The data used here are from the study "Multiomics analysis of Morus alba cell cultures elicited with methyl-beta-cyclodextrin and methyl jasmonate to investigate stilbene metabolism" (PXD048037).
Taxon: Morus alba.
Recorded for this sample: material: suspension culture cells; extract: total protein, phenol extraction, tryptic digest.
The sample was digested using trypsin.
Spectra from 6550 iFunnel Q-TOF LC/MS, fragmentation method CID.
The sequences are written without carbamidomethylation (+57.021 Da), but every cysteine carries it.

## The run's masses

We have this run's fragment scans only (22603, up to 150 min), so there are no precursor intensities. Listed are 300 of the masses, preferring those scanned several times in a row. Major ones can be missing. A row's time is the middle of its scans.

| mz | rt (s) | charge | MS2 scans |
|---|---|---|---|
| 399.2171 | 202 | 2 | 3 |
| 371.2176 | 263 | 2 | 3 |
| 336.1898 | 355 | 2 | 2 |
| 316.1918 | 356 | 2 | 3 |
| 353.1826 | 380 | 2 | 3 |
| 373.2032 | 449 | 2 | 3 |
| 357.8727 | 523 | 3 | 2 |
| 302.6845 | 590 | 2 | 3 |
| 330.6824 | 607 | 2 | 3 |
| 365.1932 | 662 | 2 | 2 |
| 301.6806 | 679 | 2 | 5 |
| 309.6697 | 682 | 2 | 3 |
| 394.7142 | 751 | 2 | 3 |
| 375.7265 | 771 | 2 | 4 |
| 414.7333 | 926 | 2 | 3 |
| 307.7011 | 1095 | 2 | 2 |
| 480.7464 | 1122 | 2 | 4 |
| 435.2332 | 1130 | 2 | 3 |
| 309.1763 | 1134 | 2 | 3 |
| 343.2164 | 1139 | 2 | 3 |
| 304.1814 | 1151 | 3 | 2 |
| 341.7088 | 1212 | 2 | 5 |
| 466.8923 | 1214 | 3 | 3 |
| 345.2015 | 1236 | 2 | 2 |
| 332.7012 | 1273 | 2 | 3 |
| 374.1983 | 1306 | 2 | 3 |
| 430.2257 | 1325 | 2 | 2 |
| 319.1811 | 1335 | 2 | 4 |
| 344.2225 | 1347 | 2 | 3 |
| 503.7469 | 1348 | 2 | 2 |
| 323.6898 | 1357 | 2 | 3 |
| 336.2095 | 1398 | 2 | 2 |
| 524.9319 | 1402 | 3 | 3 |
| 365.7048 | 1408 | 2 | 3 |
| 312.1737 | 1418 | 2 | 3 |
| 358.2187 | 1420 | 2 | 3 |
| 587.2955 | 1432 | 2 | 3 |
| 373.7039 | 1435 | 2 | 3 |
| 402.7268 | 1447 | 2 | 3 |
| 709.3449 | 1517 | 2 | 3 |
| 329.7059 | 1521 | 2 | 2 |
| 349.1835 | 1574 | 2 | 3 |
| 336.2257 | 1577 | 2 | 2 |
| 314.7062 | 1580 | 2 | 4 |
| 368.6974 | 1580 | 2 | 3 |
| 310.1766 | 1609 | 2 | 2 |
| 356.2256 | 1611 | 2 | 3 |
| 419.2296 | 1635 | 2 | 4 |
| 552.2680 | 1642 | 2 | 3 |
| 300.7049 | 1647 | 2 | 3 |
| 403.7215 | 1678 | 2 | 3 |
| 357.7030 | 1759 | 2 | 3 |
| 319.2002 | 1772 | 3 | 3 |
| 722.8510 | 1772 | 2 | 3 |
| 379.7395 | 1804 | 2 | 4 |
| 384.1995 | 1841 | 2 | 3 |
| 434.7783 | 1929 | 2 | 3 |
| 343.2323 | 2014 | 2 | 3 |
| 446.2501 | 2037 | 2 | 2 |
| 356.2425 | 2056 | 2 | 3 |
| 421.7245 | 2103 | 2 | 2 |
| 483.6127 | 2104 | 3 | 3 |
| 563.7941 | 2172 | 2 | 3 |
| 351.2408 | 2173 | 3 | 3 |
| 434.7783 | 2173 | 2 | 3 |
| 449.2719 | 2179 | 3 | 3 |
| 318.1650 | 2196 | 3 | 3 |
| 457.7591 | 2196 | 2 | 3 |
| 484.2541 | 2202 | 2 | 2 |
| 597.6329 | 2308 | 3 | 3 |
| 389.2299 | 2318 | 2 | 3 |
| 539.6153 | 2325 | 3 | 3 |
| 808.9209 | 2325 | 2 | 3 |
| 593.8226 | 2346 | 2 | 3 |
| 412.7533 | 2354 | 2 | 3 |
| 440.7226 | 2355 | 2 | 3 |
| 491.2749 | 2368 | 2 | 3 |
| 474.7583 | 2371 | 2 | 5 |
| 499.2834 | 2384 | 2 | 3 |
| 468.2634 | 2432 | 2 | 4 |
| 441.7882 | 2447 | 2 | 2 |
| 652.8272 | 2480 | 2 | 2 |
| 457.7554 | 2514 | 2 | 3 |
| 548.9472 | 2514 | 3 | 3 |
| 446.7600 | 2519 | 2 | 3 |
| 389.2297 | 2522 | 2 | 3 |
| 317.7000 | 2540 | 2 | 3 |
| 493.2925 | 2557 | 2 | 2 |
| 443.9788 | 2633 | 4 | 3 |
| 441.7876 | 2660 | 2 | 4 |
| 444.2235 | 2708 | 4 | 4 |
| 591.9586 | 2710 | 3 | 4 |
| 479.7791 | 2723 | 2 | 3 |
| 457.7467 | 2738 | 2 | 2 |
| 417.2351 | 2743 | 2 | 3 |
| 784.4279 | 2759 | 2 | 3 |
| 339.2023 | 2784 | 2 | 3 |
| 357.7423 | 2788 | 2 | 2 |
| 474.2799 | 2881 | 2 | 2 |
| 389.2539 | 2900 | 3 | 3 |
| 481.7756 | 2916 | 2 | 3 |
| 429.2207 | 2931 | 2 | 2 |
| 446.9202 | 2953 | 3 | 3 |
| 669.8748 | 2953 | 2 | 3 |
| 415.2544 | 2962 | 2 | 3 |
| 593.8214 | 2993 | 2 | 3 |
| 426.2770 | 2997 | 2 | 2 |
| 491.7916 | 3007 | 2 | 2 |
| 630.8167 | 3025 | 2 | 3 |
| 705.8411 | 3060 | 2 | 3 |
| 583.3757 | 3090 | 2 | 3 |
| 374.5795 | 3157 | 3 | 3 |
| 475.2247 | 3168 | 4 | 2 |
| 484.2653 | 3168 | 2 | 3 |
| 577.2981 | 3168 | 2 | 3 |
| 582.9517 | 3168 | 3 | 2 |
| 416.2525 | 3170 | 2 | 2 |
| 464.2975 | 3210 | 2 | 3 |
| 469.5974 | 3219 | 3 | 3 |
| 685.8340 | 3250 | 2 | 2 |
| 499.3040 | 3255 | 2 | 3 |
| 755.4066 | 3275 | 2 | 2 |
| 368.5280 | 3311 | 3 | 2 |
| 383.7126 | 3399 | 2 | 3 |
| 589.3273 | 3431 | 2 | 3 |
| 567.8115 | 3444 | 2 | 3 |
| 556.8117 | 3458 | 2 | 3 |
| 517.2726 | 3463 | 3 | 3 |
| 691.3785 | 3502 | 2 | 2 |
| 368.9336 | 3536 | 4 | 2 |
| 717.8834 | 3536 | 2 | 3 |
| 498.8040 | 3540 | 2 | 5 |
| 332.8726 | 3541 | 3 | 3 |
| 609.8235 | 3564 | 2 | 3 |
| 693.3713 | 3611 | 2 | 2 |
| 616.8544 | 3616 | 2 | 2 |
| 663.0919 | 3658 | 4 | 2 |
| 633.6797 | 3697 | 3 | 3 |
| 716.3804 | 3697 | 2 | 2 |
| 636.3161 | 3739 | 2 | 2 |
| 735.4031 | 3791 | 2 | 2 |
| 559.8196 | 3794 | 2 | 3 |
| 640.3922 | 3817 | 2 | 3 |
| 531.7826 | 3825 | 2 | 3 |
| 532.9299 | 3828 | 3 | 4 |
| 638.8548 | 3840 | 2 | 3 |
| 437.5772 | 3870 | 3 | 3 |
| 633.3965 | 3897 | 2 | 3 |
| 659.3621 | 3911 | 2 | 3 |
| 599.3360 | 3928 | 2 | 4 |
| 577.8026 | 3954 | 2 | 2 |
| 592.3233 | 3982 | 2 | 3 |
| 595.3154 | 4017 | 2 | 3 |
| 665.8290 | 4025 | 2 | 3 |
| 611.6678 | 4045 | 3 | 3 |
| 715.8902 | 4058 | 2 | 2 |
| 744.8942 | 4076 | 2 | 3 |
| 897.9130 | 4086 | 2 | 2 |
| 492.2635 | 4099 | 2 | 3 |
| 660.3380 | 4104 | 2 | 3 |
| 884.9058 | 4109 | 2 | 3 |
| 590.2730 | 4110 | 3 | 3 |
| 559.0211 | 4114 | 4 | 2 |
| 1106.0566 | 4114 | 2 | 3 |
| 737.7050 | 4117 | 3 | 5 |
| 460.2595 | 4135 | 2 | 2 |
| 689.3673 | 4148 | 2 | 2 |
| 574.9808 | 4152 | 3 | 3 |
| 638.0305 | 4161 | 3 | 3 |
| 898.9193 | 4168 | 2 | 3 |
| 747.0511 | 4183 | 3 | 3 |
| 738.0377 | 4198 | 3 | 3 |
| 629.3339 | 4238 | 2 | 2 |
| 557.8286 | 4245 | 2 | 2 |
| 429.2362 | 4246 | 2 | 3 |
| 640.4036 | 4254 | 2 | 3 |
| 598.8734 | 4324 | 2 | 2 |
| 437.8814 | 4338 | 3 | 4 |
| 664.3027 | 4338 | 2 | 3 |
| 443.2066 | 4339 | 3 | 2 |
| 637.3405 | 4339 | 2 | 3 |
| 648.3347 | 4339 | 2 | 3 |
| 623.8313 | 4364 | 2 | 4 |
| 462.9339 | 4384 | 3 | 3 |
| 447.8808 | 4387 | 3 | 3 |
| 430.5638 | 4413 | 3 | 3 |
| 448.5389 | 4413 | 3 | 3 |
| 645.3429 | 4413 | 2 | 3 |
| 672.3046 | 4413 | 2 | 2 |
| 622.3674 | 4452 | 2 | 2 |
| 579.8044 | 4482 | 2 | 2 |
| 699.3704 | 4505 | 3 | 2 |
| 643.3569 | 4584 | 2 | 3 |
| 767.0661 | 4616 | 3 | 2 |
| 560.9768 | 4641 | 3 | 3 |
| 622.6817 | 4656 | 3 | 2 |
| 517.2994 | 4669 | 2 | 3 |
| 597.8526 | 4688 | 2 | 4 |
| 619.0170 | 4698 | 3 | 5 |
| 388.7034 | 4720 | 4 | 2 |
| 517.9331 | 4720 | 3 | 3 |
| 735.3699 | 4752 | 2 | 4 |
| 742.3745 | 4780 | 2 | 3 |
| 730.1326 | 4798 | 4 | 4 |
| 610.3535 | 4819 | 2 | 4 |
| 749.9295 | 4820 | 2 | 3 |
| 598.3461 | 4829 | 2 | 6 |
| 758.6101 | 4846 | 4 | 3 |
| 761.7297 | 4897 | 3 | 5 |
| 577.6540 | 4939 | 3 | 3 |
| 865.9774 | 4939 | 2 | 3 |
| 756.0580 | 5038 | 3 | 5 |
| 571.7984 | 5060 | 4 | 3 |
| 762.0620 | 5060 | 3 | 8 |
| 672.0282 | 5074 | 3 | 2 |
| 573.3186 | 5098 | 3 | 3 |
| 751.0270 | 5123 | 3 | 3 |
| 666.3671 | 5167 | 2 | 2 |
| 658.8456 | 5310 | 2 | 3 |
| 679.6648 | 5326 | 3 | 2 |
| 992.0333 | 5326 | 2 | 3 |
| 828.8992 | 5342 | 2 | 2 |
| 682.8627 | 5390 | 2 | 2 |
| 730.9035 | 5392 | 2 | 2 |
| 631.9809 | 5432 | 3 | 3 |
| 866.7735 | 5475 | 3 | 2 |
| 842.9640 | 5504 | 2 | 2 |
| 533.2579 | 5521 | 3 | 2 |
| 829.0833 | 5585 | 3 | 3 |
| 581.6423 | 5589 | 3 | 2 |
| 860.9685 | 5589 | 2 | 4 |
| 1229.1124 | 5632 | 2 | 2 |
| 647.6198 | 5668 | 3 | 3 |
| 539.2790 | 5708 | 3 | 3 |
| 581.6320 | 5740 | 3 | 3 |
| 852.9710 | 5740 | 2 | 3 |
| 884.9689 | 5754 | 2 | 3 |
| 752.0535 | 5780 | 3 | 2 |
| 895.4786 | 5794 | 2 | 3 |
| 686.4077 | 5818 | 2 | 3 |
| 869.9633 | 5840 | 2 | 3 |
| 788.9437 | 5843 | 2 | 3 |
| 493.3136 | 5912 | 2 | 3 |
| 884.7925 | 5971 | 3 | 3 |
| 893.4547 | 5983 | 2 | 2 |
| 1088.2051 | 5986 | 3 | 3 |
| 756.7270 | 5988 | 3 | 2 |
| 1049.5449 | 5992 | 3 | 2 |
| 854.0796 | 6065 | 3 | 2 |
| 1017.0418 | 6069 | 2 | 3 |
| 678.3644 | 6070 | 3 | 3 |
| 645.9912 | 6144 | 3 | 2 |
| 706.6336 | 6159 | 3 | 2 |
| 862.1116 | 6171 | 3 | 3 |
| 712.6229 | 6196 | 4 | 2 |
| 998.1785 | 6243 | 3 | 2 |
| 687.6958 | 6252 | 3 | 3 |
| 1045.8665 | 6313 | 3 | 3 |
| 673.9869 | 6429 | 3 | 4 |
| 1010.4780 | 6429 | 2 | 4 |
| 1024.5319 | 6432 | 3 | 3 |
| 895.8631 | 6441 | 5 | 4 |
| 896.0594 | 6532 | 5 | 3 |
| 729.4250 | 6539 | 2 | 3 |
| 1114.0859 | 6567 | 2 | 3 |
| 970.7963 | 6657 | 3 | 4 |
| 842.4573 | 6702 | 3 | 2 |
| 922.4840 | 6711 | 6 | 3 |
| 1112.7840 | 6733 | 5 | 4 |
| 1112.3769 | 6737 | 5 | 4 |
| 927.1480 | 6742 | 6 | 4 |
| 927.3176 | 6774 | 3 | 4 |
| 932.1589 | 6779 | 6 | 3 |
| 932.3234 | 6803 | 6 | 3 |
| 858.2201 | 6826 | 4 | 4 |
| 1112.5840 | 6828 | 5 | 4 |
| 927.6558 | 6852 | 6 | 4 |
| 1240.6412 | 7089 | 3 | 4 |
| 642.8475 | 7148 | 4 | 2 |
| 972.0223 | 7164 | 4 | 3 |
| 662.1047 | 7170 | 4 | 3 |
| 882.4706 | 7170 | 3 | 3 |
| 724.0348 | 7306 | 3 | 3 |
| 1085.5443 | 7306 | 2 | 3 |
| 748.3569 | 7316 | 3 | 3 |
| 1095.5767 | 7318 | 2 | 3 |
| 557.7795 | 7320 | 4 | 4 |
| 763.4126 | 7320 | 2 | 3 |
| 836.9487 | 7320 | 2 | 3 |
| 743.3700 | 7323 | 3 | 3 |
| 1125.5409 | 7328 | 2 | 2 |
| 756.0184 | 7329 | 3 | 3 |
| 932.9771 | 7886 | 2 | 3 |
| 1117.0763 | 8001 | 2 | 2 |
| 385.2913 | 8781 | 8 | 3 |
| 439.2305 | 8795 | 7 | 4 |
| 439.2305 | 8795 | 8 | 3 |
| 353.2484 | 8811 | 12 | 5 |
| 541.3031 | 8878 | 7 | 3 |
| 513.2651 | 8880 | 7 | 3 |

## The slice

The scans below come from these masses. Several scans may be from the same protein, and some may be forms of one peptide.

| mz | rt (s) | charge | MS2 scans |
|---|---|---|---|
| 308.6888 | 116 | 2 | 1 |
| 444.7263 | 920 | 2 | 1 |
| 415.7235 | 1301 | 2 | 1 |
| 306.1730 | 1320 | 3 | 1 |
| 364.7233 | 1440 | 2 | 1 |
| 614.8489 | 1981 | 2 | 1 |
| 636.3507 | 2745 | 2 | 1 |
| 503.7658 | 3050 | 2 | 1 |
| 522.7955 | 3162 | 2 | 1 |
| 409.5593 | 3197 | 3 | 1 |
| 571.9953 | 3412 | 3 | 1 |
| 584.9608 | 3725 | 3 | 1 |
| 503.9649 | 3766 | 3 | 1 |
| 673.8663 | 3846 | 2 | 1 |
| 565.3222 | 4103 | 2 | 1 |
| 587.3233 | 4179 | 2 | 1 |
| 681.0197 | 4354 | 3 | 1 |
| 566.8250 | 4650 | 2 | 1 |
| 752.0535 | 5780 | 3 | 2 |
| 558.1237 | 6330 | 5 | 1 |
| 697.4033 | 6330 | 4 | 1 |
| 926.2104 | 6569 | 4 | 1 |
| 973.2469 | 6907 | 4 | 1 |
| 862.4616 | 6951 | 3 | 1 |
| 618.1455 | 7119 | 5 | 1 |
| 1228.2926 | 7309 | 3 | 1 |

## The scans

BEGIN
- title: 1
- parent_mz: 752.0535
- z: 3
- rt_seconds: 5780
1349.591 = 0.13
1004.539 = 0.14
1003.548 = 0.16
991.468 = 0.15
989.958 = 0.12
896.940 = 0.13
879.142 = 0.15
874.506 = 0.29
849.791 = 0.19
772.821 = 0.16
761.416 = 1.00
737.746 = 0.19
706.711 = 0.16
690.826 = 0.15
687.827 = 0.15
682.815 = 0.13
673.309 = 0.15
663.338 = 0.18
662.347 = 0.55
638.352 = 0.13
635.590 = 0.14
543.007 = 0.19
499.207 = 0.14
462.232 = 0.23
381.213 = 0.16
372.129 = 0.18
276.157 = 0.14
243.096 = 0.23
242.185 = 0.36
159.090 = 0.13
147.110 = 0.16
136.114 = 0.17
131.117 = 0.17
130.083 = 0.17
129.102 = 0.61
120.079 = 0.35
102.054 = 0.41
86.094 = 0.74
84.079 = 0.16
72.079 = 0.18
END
Assignments: y1 +K at 147.110 | y2 +E at 276.157 | y3 +W at 462.232 | y5 +SL at 662.347 | y6 +V at 761.416 | y6^2 at 381.213 | y7 +L at 874.506 | y8 +E at 1003.548 | b2 +IK at 242.185 | b12^2 at 690.826 | y1-H2O at 129.102 | imm(V) at 72.079 | imm(L/I) at 86.094 | imm(E) at 102.054 | imm(F) at 120.079 | imm(W) at 159.090
Peptide matches:
  IKPADNTYSFNELVSLWEK (good, 90%)
From: NmrA-like domain-containing protein (L484_018564, W9QRT5, Morus notabilis)

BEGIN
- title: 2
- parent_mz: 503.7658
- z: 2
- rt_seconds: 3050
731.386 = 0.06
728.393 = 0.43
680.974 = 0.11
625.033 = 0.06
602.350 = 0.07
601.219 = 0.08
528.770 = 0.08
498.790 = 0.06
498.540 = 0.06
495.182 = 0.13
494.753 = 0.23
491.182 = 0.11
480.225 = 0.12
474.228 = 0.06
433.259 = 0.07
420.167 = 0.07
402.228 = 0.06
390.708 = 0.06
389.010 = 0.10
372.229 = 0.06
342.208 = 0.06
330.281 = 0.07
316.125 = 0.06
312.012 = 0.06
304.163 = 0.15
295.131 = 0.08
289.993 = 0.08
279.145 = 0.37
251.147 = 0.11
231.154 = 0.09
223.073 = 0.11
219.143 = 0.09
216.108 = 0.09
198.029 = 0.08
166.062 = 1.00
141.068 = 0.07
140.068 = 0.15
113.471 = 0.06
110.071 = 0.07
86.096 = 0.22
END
Assignments: no ion series assigned
Peptide matches: no reliable match

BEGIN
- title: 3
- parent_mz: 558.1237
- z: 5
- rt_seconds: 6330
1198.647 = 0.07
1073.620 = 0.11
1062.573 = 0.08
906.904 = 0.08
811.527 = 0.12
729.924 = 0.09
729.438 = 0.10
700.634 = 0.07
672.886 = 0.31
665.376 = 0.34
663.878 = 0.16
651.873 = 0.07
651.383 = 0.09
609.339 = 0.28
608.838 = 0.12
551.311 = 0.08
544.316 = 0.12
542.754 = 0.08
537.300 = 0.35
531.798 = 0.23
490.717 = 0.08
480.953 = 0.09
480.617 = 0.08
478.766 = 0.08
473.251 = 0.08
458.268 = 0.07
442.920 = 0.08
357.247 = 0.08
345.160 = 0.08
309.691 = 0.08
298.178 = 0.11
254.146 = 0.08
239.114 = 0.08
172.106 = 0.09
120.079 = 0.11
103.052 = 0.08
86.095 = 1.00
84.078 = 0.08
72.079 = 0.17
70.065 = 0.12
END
Assignments: y3 +PLK at 357.247 | y7 at 811.527 | y9 +FD at 1073.620 | y9^2 at 537.300 | y12^2 +GTI at 672.886 | y13^2 +L at 729.438 | b2 +TH at 239.114 | b10 at 1062.573 | b10^2 at 531.798 | b12^2 +PG at 608.838 | b13^2 +I at 665.376 | y12-H2O^2 at 663.878 | b12-H2O at 1198.647 | int(PLS) at 298.178 | imm(P) at 70.065 | imm(V) at 72.079 | imm(L/I) at 86.095 | imm(F) at 120.079
Peptide matches:
  THKPLSVELGPGILGTIFDGIQRPLK (good, 90%)
From: V-type proton ATPase catalytic subunit A (L484_003800, W9S238, Morus notabilis)

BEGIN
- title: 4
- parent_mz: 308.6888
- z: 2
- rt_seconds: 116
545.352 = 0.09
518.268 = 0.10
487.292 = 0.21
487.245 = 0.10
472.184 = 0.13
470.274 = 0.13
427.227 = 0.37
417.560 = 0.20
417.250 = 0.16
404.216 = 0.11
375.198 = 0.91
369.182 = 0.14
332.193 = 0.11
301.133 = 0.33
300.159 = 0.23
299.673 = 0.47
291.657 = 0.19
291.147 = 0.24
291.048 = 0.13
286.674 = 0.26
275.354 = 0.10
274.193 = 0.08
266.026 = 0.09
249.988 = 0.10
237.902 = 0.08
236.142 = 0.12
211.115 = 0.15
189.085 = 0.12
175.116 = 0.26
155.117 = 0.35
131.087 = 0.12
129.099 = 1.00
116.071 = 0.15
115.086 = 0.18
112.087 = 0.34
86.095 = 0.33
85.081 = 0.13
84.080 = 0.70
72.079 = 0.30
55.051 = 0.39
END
Assignments: no ion series assigned
Peptide matches: no reliable match

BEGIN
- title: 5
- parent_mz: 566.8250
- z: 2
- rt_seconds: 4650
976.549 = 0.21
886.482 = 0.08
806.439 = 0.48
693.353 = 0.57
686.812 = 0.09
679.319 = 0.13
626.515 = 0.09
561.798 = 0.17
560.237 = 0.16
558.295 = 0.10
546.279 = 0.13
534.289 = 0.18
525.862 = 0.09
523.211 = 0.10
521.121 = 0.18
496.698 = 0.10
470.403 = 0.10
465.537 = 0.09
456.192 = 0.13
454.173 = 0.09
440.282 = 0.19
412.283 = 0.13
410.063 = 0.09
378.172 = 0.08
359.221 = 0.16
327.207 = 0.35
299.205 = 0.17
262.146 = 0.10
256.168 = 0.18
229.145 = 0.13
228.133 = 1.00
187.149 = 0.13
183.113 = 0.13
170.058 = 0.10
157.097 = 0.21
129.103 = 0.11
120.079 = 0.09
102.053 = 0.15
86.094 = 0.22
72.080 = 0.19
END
Assignments: y4 at 546.279 | y5 +F at 693.353 | y6 +I at 806.439 | y8 +AV at 976.549 | b2 +GV at 157.097 | b3 +A at 228.133 | b4 +V at 327.207 | b5 +I at 440.282 | a2 at 129.103 | a4 at 299.205 | imm(V) at 72.080 | imm(L/I) at 86.094 | imm(F) at 120.079
Peptide matches:
  GVAVIFEEIR (firm, 99%)
From: ATP-dependent 6-phosphofructokinase (PFK, W9RMC9, Morus notabilis)

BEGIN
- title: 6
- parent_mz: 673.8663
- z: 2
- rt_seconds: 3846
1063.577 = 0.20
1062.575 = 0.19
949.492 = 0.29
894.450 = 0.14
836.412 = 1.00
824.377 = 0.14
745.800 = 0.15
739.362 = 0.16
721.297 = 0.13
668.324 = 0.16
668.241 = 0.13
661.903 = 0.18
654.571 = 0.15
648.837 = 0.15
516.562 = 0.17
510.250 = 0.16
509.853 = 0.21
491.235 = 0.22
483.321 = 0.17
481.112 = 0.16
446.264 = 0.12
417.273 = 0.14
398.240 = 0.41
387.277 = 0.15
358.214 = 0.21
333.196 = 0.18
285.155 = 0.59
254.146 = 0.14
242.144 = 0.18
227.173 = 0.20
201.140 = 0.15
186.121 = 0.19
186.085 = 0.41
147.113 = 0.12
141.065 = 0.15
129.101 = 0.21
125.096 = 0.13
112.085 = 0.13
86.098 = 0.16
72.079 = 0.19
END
Assignments: y1 +K at 147.113 | y4 +FSE at 510.250 | y6 +SA at 668.324 | y7 +A at 739.362 | y8 +P at 836.412 | y9 +L at 949.492 | y10 +I at 1062.575 | b2 +AN at 186.085 | b3 +V at 285.155 | b4 +I at 398.240 | y1-H2O at 129.101 | int(IL) at 227.173 | imm(V) at 72.079 | imm(L/I) at 86.098 | y10 13C at 1063.577
Peptide matches:
  ANVILPASAFSEK (firm, 99%)
From: NADH dehydrogenase [ubiquinone] iron-sulfur protein 1 (L484_004948, W9RU22, Morus notabilis)

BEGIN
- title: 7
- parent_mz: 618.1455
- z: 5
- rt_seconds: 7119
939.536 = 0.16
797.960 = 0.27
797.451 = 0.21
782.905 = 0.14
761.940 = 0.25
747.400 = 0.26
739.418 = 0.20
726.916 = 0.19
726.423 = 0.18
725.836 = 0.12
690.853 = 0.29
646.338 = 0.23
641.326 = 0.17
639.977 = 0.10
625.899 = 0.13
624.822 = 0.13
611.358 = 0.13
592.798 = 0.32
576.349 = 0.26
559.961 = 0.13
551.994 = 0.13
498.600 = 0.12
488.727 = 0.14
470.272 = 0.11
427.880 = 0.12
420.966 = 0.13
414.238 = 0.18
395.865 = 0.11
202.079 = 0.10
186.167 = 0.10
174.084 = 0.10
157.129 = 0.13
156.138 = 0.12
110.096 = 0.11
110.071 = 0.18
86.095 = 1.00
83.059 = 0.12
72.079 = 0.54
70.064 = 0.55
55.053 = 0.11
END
Assignments: y5 at 611.358 | y6 +Q at 739.418 | y8 +SL at 939.536 | y8^2 at 470.272 | y10^2 +IV at 576.349 | y13^2 +SNV at 726.423 | y14^2 +A at 761.940 | y15^2 +A at 797.451 | b12^2 at 592.798 | b13^2 +P at 641.326 | b13^3 at 427.880 | b14^2 +V at 690.853 | b15^2 +L at 747.400 | b15^3 at 498.600 | b16^2 +A at 782.905 | int(SNVI) at 414.238 | imm(P) at 70.064 | imm(V) at 72.079 | imm(L/I) at 86.095 | imm(H) at 110.071 | y15^2 13C at 797.960
Peptide matches:
  GGHAALPQHSIDPVLAASNVIVSLQHLVSR (good, 90%)
From: IAA-amino acid hydrolase ILR1-like 4 (L484_008120, W9QMT6, Morus notabilis)

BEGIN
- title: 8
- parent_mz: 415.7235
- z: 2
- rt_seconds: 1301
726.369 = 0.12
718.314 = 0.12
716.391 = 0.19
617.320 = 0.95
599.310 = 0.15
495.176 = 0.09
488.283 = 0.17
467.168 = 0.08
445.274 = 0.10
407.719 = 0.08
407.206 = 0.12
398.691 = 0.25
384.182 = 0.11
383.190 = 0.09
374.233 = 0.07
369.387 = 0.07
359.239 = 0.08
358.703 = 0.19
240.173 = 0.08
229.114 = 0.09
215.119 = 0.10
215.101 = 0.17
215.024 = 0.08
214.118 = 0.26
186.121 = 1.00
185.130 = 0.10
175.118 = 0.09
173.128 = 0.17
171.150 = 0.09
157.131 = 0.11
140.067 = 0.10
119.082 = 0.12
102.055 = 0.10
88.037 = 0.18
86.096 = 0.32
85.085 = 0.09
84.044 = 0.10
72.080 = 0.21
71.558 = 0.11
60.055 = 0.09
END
Assignments: y1 +R at 175.118 | y3 +AL at 359.239 | y4 +E at 488.283 | y5 +E at 617.320 | y6 +V at 716.391 | y6^2 at 358.703 | b2 +NV at 214.118 | y5-H2O at 599.310 | a2 at 186.121 | parent-NH3^2 at 407.206 | imm(V) at 72.080 | imm(E-H2O) at 84.044 | imm(L/I) at 86.096 | imm(E) at 102.055 | b2 13C at 215.119
Peptide matches:
  NVEEALR (firm, 99%)
From: Uncharacterized protein (L484_002458, W9S4C0, Morus notabilis)

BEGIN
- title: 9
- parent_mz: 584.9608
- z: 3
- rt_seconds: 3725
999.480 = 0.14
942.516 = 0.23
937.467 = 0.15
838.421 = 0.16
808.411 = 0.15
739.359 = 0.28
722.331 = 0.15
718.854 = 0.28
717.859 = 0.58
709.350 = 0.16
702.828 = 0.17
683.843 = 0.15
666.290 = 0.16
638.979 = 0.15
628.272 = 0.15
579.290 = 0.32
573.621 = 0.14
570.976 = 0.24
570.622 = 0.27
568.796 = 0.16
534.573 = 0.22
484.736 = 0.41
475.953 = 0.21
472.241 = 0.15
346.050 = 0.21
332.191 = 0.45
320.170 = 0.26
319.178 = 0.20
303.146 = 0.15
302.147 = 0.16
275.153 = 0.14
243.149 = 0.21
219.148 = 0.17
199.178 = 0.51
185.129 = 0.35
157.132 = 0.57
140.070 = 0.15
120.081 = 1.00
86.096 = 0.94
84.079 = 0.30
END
Assignments: no ion series assigned
Peptide matches: no reliable match

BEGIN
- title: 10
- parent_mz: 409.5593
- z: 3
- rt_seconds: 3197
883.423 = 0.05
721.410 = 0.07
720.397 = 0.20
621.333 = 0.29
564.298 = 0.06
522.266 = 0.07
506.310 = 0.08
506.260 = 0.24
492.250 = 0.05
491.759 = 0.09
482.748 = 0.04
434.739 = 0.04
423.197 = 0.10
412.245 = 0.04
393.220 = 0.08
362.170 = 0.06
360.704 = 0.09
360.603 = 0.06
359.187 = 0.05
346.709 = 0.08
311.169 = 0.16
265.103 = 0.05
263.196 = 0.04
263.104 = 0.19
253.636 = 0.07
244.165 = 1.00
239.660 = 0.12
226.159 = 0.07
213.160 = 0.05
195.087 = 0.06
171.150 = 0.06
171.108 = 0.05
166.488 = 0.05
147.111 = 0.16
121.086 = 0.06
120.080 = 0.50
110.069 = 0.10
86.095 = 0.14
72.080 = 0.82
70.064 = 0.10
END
Assignments: y1 +K at 147.111 | y2 +P at 244.165 | y3 +D at 359.187 | y4 +F at 506.260 | y4^2 at 253.636 | b4 at 393.220 | b5 +I at 506.310 | b6 +D at 621.333 | b6^2 at 311.169 | b7 +V at 720.397 | b7^2 at 360.704 | b9^2 +FD at 491.759 | b9-H2O^2 at 482.748 | a2 at 171.150 | int(HG) at 195.087 | int(FD) at 263.104 | int(DVF) at 362.170 | int(HGID) at 423.197 | imm(P) at 70.064 | imm(V) at 72.080 | imm(L/I) at 86.095 | imm(H) at 110.069 | imm(F) at 120.080
Peptide matches:
  VVHGIDVFDPK via the M+1 peak (good, 85%)
From: Sucrose synthase (L484_019552, W9S3U8, Morus notabilis)

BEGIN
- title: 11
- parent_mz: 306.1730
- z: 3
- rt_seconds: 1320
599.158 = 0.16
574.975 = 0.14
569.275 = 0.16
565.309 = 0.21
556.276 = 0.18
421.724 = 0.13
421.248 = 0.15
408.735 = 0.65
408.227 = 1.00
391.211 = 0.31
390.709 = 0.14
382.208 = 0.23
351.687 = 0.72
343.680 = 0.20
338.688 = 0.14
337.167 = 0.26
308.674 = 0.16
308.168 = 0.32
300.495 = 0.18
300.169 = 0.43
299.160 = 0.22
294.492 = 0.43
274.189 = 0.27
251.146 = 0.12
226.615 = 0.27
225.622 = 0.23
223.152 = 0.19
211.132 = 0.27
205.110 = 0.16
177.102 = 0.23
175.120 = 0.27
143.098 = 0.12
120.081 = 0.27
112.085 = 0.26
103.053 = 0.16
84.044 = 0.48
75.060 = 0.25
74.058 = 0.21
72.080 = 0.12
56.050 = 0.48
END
Assignments: y1 +R at 175.120 | y2 +V at 274.189 | y3 +F at 421.248 | y3^2 at 211.132 | y5 +GS at 565.309 | y6^2 +H at 351.687 | y7^2 +L at 408.227 | b4^2 at 205.110 | b4-H2O at 391.211 | parent-H2O^3 at 300.169 | parent-NH3^3 at 300.495 | imm(V) at 72.080 | imm(F) at 120.081
Peptide matches:
  TLHGSFVR (firm, 99%)
From: Naringenin,2-oxoglutarate 3-dioxygenase (F3H, A0A1D8KVT4, Morus alba)

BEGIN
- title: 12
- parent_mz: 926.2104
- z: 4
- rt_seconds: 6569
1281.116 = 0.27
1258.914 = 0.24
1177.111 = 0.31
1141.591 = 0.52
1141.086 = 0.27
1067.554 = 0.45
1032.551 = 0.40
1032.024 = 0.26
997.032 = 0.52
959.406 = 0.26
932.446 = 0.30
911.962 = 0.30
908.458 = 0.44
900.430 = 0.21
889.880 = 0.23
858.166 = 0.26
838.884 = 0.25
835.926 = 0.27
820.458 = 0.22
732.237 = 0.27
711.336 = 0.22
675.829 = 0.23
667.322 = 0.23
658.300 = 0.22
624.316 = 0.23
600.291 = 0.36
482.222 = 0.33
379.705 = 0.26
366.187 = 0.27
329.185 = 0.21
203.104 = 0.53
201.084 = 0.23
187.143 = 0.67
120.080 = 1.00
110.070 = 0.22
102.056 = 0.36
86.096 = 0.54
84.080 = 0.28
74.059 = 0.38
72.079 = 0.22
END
Assignments: y1^2 +K at 74.059 | y4 +YDG at 482.222 | y20^2 at 1032.024 | y21^2 +A at 1067.554 | y22^2 +F at 1141.086 | b2 +TT at 203.104 | b8 at 908.458 | b12^2 at 675.829 | b13^2 +A at 711.336 | b12-NH3^2 at 667.322 | b18-NH3^2 at 932.446 | int(EA) at 201.084 | imm(V) at 72.079 | imm(K-NH3) at 84.080 | imm(L/I) at 86.096 | imm(H) at 110.070 | imm(F) at 120.080 | y22^2 13C at 1141.591
Peptide matches:
  TTNLPHMLPSEEAFAAAVSALGIENKDDVVVYDGK (tentative, 60%)
From: Sulfurtransferase (L484_003021, W9R534, Morus notabilis), if the peptide is right

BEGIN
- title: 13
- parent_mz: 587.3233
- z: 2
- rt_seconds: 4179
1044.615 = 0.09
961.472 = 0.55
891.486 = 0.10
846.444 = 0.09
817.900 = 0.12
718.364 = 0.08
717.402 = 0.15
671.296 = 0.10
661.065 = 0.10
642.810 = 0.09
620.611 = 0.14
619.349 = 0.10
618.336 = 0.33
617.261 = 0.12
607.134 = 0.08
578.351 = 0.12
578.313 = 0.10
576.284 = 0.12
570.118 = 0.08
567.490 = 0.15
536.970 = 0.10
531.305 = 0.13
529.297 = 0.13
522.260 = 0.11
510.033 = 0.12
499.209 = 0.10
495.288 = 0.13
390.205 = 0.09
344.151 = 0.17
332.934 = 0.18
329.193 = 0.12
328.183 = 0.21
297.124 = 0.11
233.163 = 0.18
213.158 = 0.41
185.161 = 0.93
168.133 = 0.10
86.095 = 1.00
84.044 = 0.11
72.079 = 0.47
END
Assignments: y4 at 531.305 | y5 +S at 618.336 | y6 +V at 717.402 | y7 +E at 846.444 | y8 +D at 961.472 | b2 +LV at 213.158 | b3 +D at 328.183 | y9-NH3^2 at 522.260 | parent-H2O^2 at 578.313 | imm(V) at 72.079 | imm(E-H2O) at 84.044 | imm(L/I) at 86.095
Peptide matches:
  LVDEVSGWLR (good, 90%)
From: Putative carboxylesterase 6 (L484_002486, W9RTE1, Morus notabilis)

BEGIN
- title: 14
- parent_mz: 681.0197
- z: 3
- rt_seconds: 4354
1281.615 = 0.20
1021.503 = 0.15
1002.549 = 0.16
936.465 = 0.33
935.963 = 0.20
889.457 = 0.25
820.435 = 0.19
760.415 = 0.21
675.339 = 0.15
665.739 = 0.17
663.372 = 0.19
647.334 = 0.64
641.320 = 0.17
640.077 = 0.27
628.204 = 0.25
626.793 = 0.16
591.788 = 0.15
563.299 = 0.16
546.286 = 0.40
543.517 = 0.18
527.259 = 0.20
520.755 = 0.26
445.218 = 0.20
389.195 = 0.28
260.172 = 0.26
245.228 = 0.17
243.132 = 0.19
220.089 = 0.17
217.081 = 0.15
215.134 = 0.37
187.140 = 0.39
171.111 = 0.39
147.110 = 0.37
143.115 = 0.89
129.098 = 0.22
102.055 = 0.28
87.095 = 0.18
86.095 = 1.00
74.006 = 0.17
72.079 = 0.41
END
Assignments: y1 +K at 147.110 | y5 at 546.286 | y6 +T at 647.334 | y7 +L at 760.415 | y8 +E at 889.457 | y9 +L at 1002.549 | y17^2 at 935.963 | b2 +AV at 171.111 | b12 at 1281.615 | b12^2 at 641.320 | b10-H2O at 1021.503 | a2 at 143.115 | parent-NH3^3 at 675.339 | int(LE) at 243.132 | imm(V) at 72.079 | imm(L/I) at 86.095 | imm(E) at 102.055 | y17^2 13C at 936.465
Peptide matches:
  AVDVSDHTITLELTGDLNK (good, 90%)
From: ACT domain-containing protein (L484_011796, W9S3U2, Morus notabilis)

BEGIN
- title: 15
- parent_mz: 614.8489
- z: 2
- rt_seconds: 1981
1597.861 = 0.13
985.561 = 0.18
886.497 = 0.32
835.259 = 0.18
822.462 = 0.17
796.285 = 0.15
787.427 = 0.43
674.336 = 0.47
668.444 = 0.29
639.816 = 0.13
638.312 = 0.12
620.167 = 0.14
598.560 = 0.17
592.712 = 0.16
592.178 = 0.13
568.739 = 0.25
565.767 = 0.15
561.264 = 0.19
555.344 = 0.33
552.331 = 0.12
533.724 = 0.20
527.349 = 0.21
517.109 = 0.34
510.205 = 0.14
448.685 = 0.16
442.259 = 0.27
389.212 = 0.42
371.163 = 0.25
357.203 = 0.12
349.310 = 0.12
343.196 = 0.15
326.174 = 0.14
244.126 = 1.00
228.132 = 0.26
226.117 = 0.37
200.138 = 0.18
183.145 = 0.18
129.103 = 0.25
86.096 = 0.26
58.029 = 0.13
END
Assignments: y4 at 389.212 | y6 +GD at 561.264 | y7 +L at 674.336 | y8 +I at 787.427 | y9 +V at 886.497 | y10 +V at 985.561 | b2 +DK at 244.126 | b3 +V at 343.196 | b4 +V at 442.259 | b5 +I at 555.344 | b6 +L at 668.444 | y1-H2O at 129.103 | y2-H2O at 200.138 | b2-H2O at 226.117 | b3-NH3 at 326.174 | b8-H2O at 822.462 | a5 at 527.349 | imm(L/I) at 86.096
Peptide matches:
  DKVVILGDGNAK (firm, 99%)
From: NmrA-like domain-containing protein (L484_018564, W9QRT5, Morus notabilis)

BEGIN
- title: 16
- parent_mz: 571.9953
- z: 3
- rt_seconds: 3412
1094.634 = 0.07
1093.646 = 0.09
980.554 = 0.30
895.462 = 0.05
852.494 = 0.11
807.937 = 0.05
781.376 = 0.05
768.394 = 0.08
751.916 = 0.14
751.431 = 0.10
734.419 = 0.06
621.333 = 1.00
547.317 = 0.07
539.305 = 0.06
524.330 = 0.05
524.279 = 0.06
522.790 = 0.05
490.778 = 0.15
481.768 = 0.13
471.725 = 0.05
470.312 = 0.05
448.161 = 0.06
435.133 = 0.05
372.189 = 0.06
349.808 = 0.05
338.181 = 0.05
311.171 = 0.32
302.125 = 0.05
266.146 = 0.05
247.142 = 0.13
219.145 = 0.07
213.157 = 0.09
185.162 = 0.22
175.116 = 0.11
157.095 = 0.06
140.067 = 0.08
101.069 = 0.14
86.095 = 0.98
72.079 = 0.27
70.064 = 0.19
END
Assignments: y1 +R at 175.116 | y2 +Y at 338.181 | y4 +SV at 524.279 | y5 +P at 621.333 | y5^2 at 311.171 | y6 +L at 734.419 | y14^2 at 807.937 | b2 +VL at 213.157 | b4 +TR at 470.312 | b8 at 852.494 | b9 +Q at 980.554 | b9^2 at 490.778 | b10 +L at 1093.646 | b10^2 at 547.317 | b9-H2O^2 at 481.768 | a2 at 185.162 | imm(P) at 70.064 | imm(V) at 72.079 | imm(L/I) at 86.095 | imm(Q) at 101.069
Peptide matches:
  VLTRPVADQLPSVYR (firm, 99%)
From: Prohibitin (L484_010535, W9R5K3, Morus notabilis)

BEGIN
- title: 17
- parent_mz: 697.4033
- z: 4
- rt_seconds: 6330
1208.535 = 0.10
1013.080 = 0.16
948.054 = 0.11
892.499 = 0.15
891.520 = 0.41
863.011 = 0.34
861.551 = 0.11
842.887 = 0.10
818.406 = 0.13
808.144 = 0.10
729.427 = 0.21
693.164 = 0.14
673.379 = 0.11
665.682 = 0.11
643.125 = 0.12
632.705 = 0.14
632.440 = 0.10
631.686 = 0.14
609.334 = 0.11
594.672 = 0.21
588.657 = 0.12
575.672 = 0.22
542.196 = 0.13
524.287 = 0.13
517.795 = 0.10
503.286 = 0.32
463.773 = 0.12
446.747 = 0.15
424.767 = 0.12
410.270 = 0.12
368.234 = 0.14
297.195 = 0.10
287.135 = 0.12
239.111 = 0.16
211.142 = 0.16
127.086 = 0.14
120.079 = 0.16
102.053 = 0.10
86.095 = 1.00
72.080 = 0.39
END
Assignments: y8^2 at 463.773 | y13^2 at 729.427 | y16^2 +PGI at 863.011 | y16^3 at 575.672 | y17^2 +G at 891.520 | y17^3 at 594.672 | y18^2 +L at 948.054 | b2 +TH at 239.111 | b8 at 892.499 | b8^2 at 446.747 | b9^2 +L at 503.286 | int(PL) at 211.142 | imm(V) at 72.080 | imm(L/I) at 86.095 | imm(F) at 120.079
Peptide matches:
  THKPLSVELGPGILGTIFDGIQRPLK (tentative, 60%)
From: V-type proton ATPase catalytic subunit A (L484_003800, W9S238, Morus notabilis), if the peptide is right

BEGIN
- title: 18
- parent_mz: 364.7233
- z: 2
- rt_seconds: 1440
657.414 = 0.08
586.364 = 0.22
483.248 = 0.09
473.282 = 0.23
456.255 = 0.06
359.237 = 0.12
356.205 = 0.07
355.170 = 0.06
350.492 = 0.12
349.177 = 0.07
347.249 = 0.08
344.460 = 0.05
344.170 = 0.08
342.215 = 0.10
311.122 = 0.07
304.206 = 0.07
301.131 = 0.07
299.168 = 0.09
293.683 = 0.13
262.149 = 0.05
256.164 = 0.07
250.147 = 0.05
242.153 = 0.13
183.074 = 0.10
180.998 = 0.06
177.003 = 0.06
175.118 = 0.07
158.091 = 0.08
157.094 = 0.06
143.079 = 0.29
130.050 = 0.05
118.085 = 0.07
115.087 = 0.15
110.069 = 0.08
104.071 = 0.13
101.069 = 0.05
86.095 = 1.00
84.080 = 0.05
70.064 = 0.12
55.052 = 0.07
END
Assignments: y1 +R at 175.118 | y3 +AI at 359.237 | y4 +N at 473.282 | y5 +I at 586.364 | y5^2 at 293.683 | b2 +AA at 143.079 | b3 +I at 256.164 | y1-NH3 at 158.091 | y3-NH3 at 342.215 | y4-NH3 at 456.255 | a2 at 115.087 | parent-NH3^2 at 356.205 | int(AIN) at 299.168 | imm(L/I) at 86.095
Peptide matches:
  AAINAIR (firm, 98%)
From: 12-oxophytodienoate reductase 3 (L484_027367, W9R693, Morus notabilis)

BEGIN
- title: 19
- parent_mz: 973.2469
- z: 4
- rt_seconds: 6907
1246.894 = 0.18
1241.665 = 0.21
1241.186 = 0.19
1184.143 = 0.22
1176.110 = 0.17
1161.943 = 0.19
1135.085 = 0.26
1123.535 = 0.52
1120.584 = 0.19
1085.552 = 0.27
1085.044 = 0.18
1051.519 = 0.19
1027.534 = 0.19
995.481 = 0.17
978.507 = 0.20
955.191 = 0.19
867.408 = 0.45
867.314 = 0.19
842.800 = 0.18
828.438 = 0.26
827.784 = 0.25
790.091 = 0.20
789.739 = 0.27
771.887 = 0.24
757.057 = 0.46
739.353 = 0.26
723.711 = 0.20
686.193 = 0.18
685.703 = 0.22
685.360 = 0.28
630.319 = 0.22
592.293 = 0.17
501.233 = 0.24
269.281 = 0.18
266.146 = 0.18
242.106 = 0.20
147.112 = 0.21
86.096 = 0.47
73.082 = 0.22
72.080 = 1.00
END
Assignments: y1 +K at 147.112 | y5 at 592.293 | y6 +F at 739.353 | y7 +Q at 867.408 | y8 +Q at 995.481 | y10 +GA at 1123.535 | y32^3 at 1161.943 | b15^2 at 771.887 | b16^2 +I at 828.438 | b19^2 +K[Carbamyl]QV at 1027.534 | b19^3 at 685.360 | b20^2 +D at 1085.044 | b20^3 at 723.711 | b22^2 +VV at 1184.143 | b22^3 at 789.739 | imm(V) at 72.080 | imm(L/I) at 86.096 | imm(V) 13C at 73.082 | b20^2 13C at 1085.552
Peptide matches:
  LVHGDLNDHGSLVNAIK[Carbamyl]QVDVVISTVGAQQFTDQTK (speculative, 35%)
From: NmrA-like domain-containing protein (L484_018564, W9QRT5, Morus notabilis), if the peptide is right

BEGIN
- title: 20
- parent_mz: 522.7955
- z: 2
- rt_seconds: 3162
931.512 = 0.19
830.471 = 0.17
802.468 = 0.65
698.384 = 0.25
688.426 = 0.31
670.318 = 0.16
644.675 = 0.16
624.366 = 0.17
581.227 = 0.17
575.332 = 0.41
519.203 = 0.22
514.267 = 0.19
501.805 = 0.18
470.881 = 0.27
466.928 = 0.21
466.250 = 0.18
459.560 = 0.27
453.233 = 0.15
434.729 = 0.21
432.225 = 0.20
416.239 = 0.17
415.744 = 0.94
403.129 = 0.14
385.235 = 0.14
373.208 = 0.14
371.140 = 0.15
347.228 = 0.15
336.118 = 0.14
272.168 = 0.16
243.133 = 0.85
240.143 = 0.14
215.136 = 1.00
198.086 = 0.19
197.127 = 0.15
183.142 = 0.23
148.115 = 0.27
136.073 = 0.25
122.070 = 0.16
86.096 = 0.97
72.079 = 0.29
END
Assignments: y3 +TVK at 347.228 | y5 +DL at 575.332 | y6 +L at 688.426 | y7 +N at 802.468 | y8 +E at 931.512 | y8^2 at 466.250 | b2 +LE at 243.133 | b6 at 698.384 | b4-NH3 at 453.233 | a2 at 215.136 | imm(V) at 72.079 | imm(L/I) at 86.096
Peptide matches:
  LENLDLTVK (good, 90%)
From: Pre-mRNA-splicing factor SPF27-like protein (L484_017406, W9RFJ2, Morus notabilis)

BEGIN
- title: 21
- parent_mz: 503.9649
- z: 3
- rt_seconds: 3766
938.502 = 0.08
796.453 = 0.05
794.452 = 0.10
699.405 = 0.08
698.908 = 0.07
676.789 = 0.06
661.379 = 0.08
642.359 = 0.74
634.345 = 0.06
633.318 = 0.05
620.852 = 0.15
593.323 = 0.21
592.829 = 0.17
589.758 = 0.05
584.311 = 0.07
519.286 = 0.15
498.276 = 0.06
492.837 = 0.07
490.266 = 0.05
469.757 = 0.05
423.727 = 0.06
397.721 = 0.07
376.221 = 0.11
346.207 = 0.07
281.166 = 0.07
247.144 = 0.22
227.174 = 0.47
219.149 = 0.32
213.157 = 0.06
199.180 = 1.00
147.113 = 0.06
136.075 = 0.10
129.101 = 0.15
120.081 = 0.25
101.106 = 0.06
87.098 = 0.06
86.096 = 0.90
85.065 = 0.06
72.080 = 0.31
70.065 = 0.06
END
Assignments: y1 +K at 147.113 | y4 +K[Carbamyl]HE at 584.311 | y6 +PI at 794.452 | y8 +GS at 938.502 | y8^2 at 469.757 | y9^2 +V at 519.286 | y10^2 +F at 592.829 | y11^2 +V at 642.359 | y12^2 +I at 698.908 | b2 +II at 227.174 | y1-H2O at 129.101 | a2 at 199.180 | int(VF-CO) at 219.149 | int(VF) at 247.144 | imm(P) at 70.065 | imm(V) at 72.080 | imm(L/I) at 86.096 | imm(K) at 101.106 | imm(F) at 120.081 | y12^2 13C at 699.405
Peptide matches:
  IIVFVGSPIK[Carbamyl]HEK (fair, 80%)
From: 26S proteasome non-ATPase regulatory subunit 4 homolog (L484_026664, W9T0R3, Morus notabilis), if the peptide is right

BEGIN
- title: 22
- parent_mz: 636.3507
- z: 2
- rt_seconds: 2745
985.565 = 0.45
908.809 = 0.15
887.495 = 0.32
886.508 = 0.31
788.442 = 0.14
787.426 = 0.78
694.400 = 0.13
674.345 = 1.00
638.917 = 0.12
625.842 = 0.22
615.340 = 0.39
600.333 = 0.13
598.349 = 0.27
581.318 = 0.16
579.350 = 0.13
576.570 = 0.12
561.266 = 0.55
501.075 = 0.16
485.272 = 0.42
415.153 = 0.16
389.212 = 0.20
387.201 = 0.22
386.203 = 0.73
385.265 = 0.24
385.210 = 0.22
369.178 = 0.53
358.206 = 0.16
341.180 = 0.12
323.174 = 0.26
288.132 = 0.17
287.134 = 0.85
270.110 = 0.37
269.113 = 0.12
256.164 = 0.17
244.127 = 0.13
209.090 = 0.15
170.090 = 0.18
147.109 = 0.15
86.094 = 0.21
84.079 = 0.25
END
Compared with scan 15, the neutral mass is about 43.00 Da heavier. The peaks in common include that scan's y4, y6, y7, y8, y9 and y10. Shifted by that mass: that scan's b2 to 287.134, b3 to 386.203, b4 to 485.272, b5 to 598.349.
Assignments: y4 at 389.212 | y6 +GD at 561.266 | y7 +L at 674.345 | y8 +I at 787.426 | y9 +V at 886.508 | y10 +V at 985.565 | b2 +DK[Carbamyl] at 287.134 | b3 +V at 386.203 | b4 +V at 485.272 | b5 +I at 598.349 | y8-H2O^2 at 385.210 | b2-NH3 at 270.110 | b3-NH3 at 369.178 | a3 at 358.206 | imm(K-NH3) at 84.079 | imm(L/I) at 86.094
Peptide matches:
  DK[Carbamyl]VVILGDGNAK (good, 85%)
  [Carbamyl]-DKVVILGDGNAK (speculative, 5%)
Positional isomers that this scan does not fully resolve.
From: NmrA-like domain-containing protein (L484_018564, W9QRT5, Morus notabilis)

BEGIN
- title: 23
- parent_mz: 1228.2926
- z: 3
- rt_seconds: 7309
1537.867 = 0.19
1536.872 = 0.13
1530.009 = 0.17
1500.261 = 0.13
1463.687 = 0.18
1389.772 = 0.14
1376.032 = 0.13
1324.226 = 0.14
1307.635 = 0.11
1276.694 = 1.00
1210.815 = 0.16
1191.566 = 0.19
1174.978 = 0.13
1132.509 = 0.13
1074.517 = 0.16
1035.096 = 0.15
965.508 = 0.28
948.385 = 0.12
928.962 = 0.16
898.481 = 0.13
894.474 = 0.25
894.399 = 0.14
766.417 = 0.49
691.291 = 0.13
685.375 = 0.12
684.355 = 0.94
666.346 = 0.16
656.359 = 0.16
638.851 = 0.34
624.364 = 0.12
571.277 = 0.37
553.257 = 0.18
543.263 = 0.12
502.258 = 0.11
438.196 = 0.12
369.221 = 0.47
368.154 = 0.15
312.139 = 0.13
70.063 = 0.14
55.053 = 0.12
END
Assignments: y3 +PPR at 369.221 | y8 at 766.417 | y9 +Q at 894.474 | y10 +A at 965.508 | y13 +PTL at 1276.694 | y13^2 at 638.851 | y14 +L at 1389.772 | y15 +F at 1536.872 | y28^2 at 1500.261 | b6 at 571.277 | b7 +I at 684.355 | b12 at 1307.635 | b6-H2O at 553.257 | b7-H2O at 666.346 | b14-H2O at 1463.687 | a7 at 656.359 | imm(P) at 70.063 | y15 13C at 1537.867
Peptide matches:
  AIEAEGIPYTYVSSNLFAGYFLPTLAQPGATAPPR (good, 90%)
From: NmrA-like domain-containing protein (L484_018564, W9QRT5, Morus notabilis)

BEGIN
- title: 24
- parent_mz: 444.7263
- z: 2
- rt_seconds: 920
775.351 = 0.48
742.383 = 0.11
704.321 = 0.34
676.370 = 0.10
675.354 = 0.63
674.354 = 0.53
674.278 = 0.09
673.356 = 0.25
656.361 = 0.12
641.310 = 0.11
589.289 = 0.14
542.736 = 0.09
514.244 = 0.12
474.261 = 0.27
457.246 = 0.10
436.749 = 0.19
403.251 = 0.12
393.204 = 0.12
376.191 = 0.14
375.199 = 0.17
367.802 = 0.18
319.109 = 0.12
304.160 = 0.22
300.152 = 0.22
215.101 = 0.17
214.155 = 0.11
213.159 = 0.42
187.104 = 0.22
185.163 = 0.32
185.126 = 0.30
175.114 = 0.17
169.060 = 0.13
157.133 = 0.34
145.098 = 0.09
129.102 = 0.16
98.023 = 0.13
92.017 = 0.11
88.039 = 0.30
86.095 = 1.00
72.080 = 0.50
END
Assignments: y2 +ER at 304.160 | y3 +A at 375.199 | y4 +V at 474.261 | y5 +D at 589.289 | y6 +D at 704.321 | y7 +A at 775.351 | b2 +IA at 185.126 | b3 +D at 300.152 | b5 +DV at 514.244 | y4-NH3 at 457.246 | a2 at 157.133 | int(DV-CO) at 187.104 | int(DV) at 215.101 | imm(V) at 72.080 | imm(L/I) at 86.095 | imm(D) at 88.039
Peptide matches:
  IADDVAER (firm, 99%)
From: C2 domain-containing protein (L484_003038, W9R331, Morus notabilis)

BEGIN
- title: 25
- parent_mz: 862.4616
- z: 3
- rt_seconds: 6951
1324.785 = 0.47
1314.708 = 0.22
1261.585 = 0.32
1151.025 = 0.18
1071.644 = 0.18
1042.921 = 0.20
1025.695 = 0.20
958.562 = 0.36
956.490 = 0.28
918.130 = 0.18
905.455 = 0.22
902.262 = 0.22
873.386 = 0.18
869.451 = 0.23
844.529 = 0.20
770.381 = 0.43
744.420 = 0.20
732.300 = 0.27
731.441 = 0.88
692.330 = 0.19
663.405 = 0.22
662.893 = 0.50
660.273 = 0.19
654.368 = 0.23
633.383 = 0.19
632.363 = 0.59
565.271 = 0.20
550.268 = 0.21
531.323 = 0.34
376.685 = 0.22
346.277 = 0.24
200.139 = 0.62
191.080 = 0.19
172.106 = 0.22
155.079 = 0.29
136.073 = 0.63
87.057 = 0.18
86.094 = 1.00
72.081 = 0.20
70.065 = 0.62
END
Assignments: y5 at 531.323 | y6 +T at 632.363 | y7 +V at 731.441 | y8 +I at 844.529 | y9 +N at 958.562 | y10 +L at 1071.644 | y13 +PGV at 1324.785 | y13^2 at 662.893 | y14^2 +Y at 744.420 | b7 at 770.381 | b8 +V at 869.451 | b11 +NDY at 1261.585 | b7-H2O^2 at 376.685 | int(PG) at 155.079 | imm(P) at 70.065 | imm(V) at 72.081 | imm(L/I) at 86.094 | imm(Y) at 136.073
Peptide matches:
  SHTLSMLVNDYPGVLNIVTGVISR (good, 90%)
From: ACT domain-containing protein (L484_011796, W9S3U2, Morus notabilis)

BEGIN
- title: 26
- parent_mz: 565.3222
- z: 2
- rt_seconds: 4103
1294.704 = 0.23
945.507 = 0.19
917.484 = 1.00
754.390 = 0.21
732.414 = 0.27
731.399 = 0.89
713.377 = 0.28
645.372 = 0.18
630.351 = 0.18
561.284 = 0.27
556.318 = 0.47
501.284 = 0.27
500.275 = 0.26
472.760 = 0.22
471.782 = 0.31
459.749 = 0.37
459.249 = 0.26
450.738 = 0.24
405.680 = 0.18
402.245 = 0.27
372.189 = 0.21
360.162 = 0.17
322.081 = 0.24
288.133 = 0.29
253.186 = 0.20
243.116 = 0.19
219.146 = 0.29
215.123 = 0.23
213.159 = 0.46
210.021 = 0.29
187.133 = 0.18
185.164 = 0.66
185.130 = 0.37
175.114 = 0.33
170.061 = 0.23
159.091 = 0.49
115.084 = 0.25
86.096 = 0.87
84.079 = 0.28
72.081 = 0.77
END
Assignments: y3 +QVR at 402.245 | y5 +LD at 630.351 | y6 +T at 731.399 | y7 +W at 917.484 | y7^2 at 459.249 | b2 +IV at 213.159 | y7-NH3^2 at 450.738 | y8-NH3^2 at 500.275 | a2 at 185.164 | parent-H2O^2 at 556.318 | int(WT) at 288.133 | imm(V) at 72.081 | imm(L/I) at 86.096 | imm(W) at 159.091
Peptide matches:
  IVWTLDQVR (firm, 98%)
From: Sulfurtransferase (L484_003021, W9R534, Morus notabilis)

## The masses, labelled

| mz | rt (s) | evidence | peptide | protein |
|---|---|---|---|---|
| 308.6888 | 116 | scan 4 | unknown | - |
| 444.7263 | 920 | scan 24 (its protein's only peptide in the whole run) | IADDVAER | C2 domain-containing protein (W9R331) (rests on one peptide) |
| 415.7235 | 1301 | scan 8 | NVEEALR | Uncharacterized protein (W9S4C0) |
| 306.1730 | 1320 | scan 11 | TLHGSFVR | F3H |
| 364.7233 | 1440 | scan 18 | AAINAIR | 12-oxophytodienoate reductase 3 (W9R693) |
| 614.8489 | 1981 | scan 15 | DKVVILGDGNAK | NmrA-like domain-containing protein (W9QRT5) |
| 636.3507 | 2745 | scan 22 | DK[Carbamyl]VVILGDGNAK (site uncertain) | NmrA-like domain-containing protein (W9QRT5) |
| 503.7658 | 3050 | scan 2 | unknown | - |
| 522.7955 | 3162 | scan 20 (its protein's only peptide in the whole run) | LENLDLTVK | Pre-mRNA-splicing factor SPF27-like protein (W9RFJ2) (rests on one peptide) |
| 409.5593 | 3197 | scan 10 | VVHGIDVFDPK via the M+1 peak | Sucrose synthase (W9S3U8) |
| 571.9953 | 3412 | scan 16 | VLTRPVADQLPSVYR | Prohibitin (W9R5K3) |
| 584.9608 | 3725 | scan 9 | unknown | - |
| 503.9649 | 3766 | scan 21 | IIVFVGSPIK[Carbamyl]HEK (uncertain) | 26S proteasome non-ATPase regulatory subunit 4 homolog (W9T0R3), if the peptide is right |
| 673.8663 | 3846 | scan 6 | ANVILPASAFSEK | NADH dehydrogenase [ubiquinone] iron-sulfur protein 1 (W9RU22) |
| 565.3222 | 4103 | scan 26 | IVWTLDQVR | Sulfurtransferase (W9R534) |
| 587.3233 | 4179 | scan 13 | LVDEVSGWLR | Putative carboxylesterase 6 (W9RTE1) |
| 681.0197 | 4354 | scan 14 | AVDVSDHTITLELTGDLNK | ACT domain-containing protein (W9S3U2) |
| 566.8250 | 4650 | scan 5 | GVAVIFEEIR | PFK |
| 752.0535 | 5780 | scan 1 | IKPADNTYSFNELVSLWEK | NmrA-like domain-containing protein (W9QRT5) |
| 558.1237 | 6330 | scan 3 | THKPLSVELGPGILGTIFDGIQRPLK | V-type proton ATPase catalytic subunit A (W9S238) |
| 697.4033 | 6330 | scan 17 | THKPLSVELGPGILGTIFDGIQRPLK (uncertain) | V-type proton ATPase catalytic subunit A (W9S238), if the peptide is right |
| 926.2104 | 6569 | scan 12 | TTNLPHMLPSEEAFAAAVSALGIENKDDVVVYDGK (uncertain) | Sulfurtransferase (W9R534), if the peptide is right |
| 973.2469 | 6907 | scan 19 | LVHGDLNDHGSLVNAIK[Carbamyl]QVDVVISTVGAQQFTDQTK (only a guess) | NmrA-like domain-containing protein (W9QRT5), if the peptide is right |
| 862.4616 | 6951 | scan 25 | SHTLSMLVNDYPGVLNIVTGVISR | ACT domain-containing protein (W9S3U2) |
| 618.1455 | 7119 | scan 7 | GGHAALPQHSIDPVLAASNVIVSLQHLVSR | IAA-amino acid hydrolase ILR1-like 4 (W9QMT6) |
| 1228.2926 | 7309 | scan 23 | AIEAEGIPYTYVSSNLFAGYFLPTLAQPGATAPPR | NmrA-like domain-containing protein (W9QRT5) |

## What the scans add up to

- Scans 1, 15, 22 and 23: 3 peptides of NmrA-like domain-containing protein (L484_018564, W9QRT5, Morus notabilis). These scans cover residues 241-287 and 316-334 of its 410 residues. Scan 19 may belong here too.
- Scans 14 and 25: 2 peptides of ACT domain-containing protein (L484_011796, W9S3U2, Morus notabilis). These scans cover residues 328-351 and 450-468 of its 512 residues.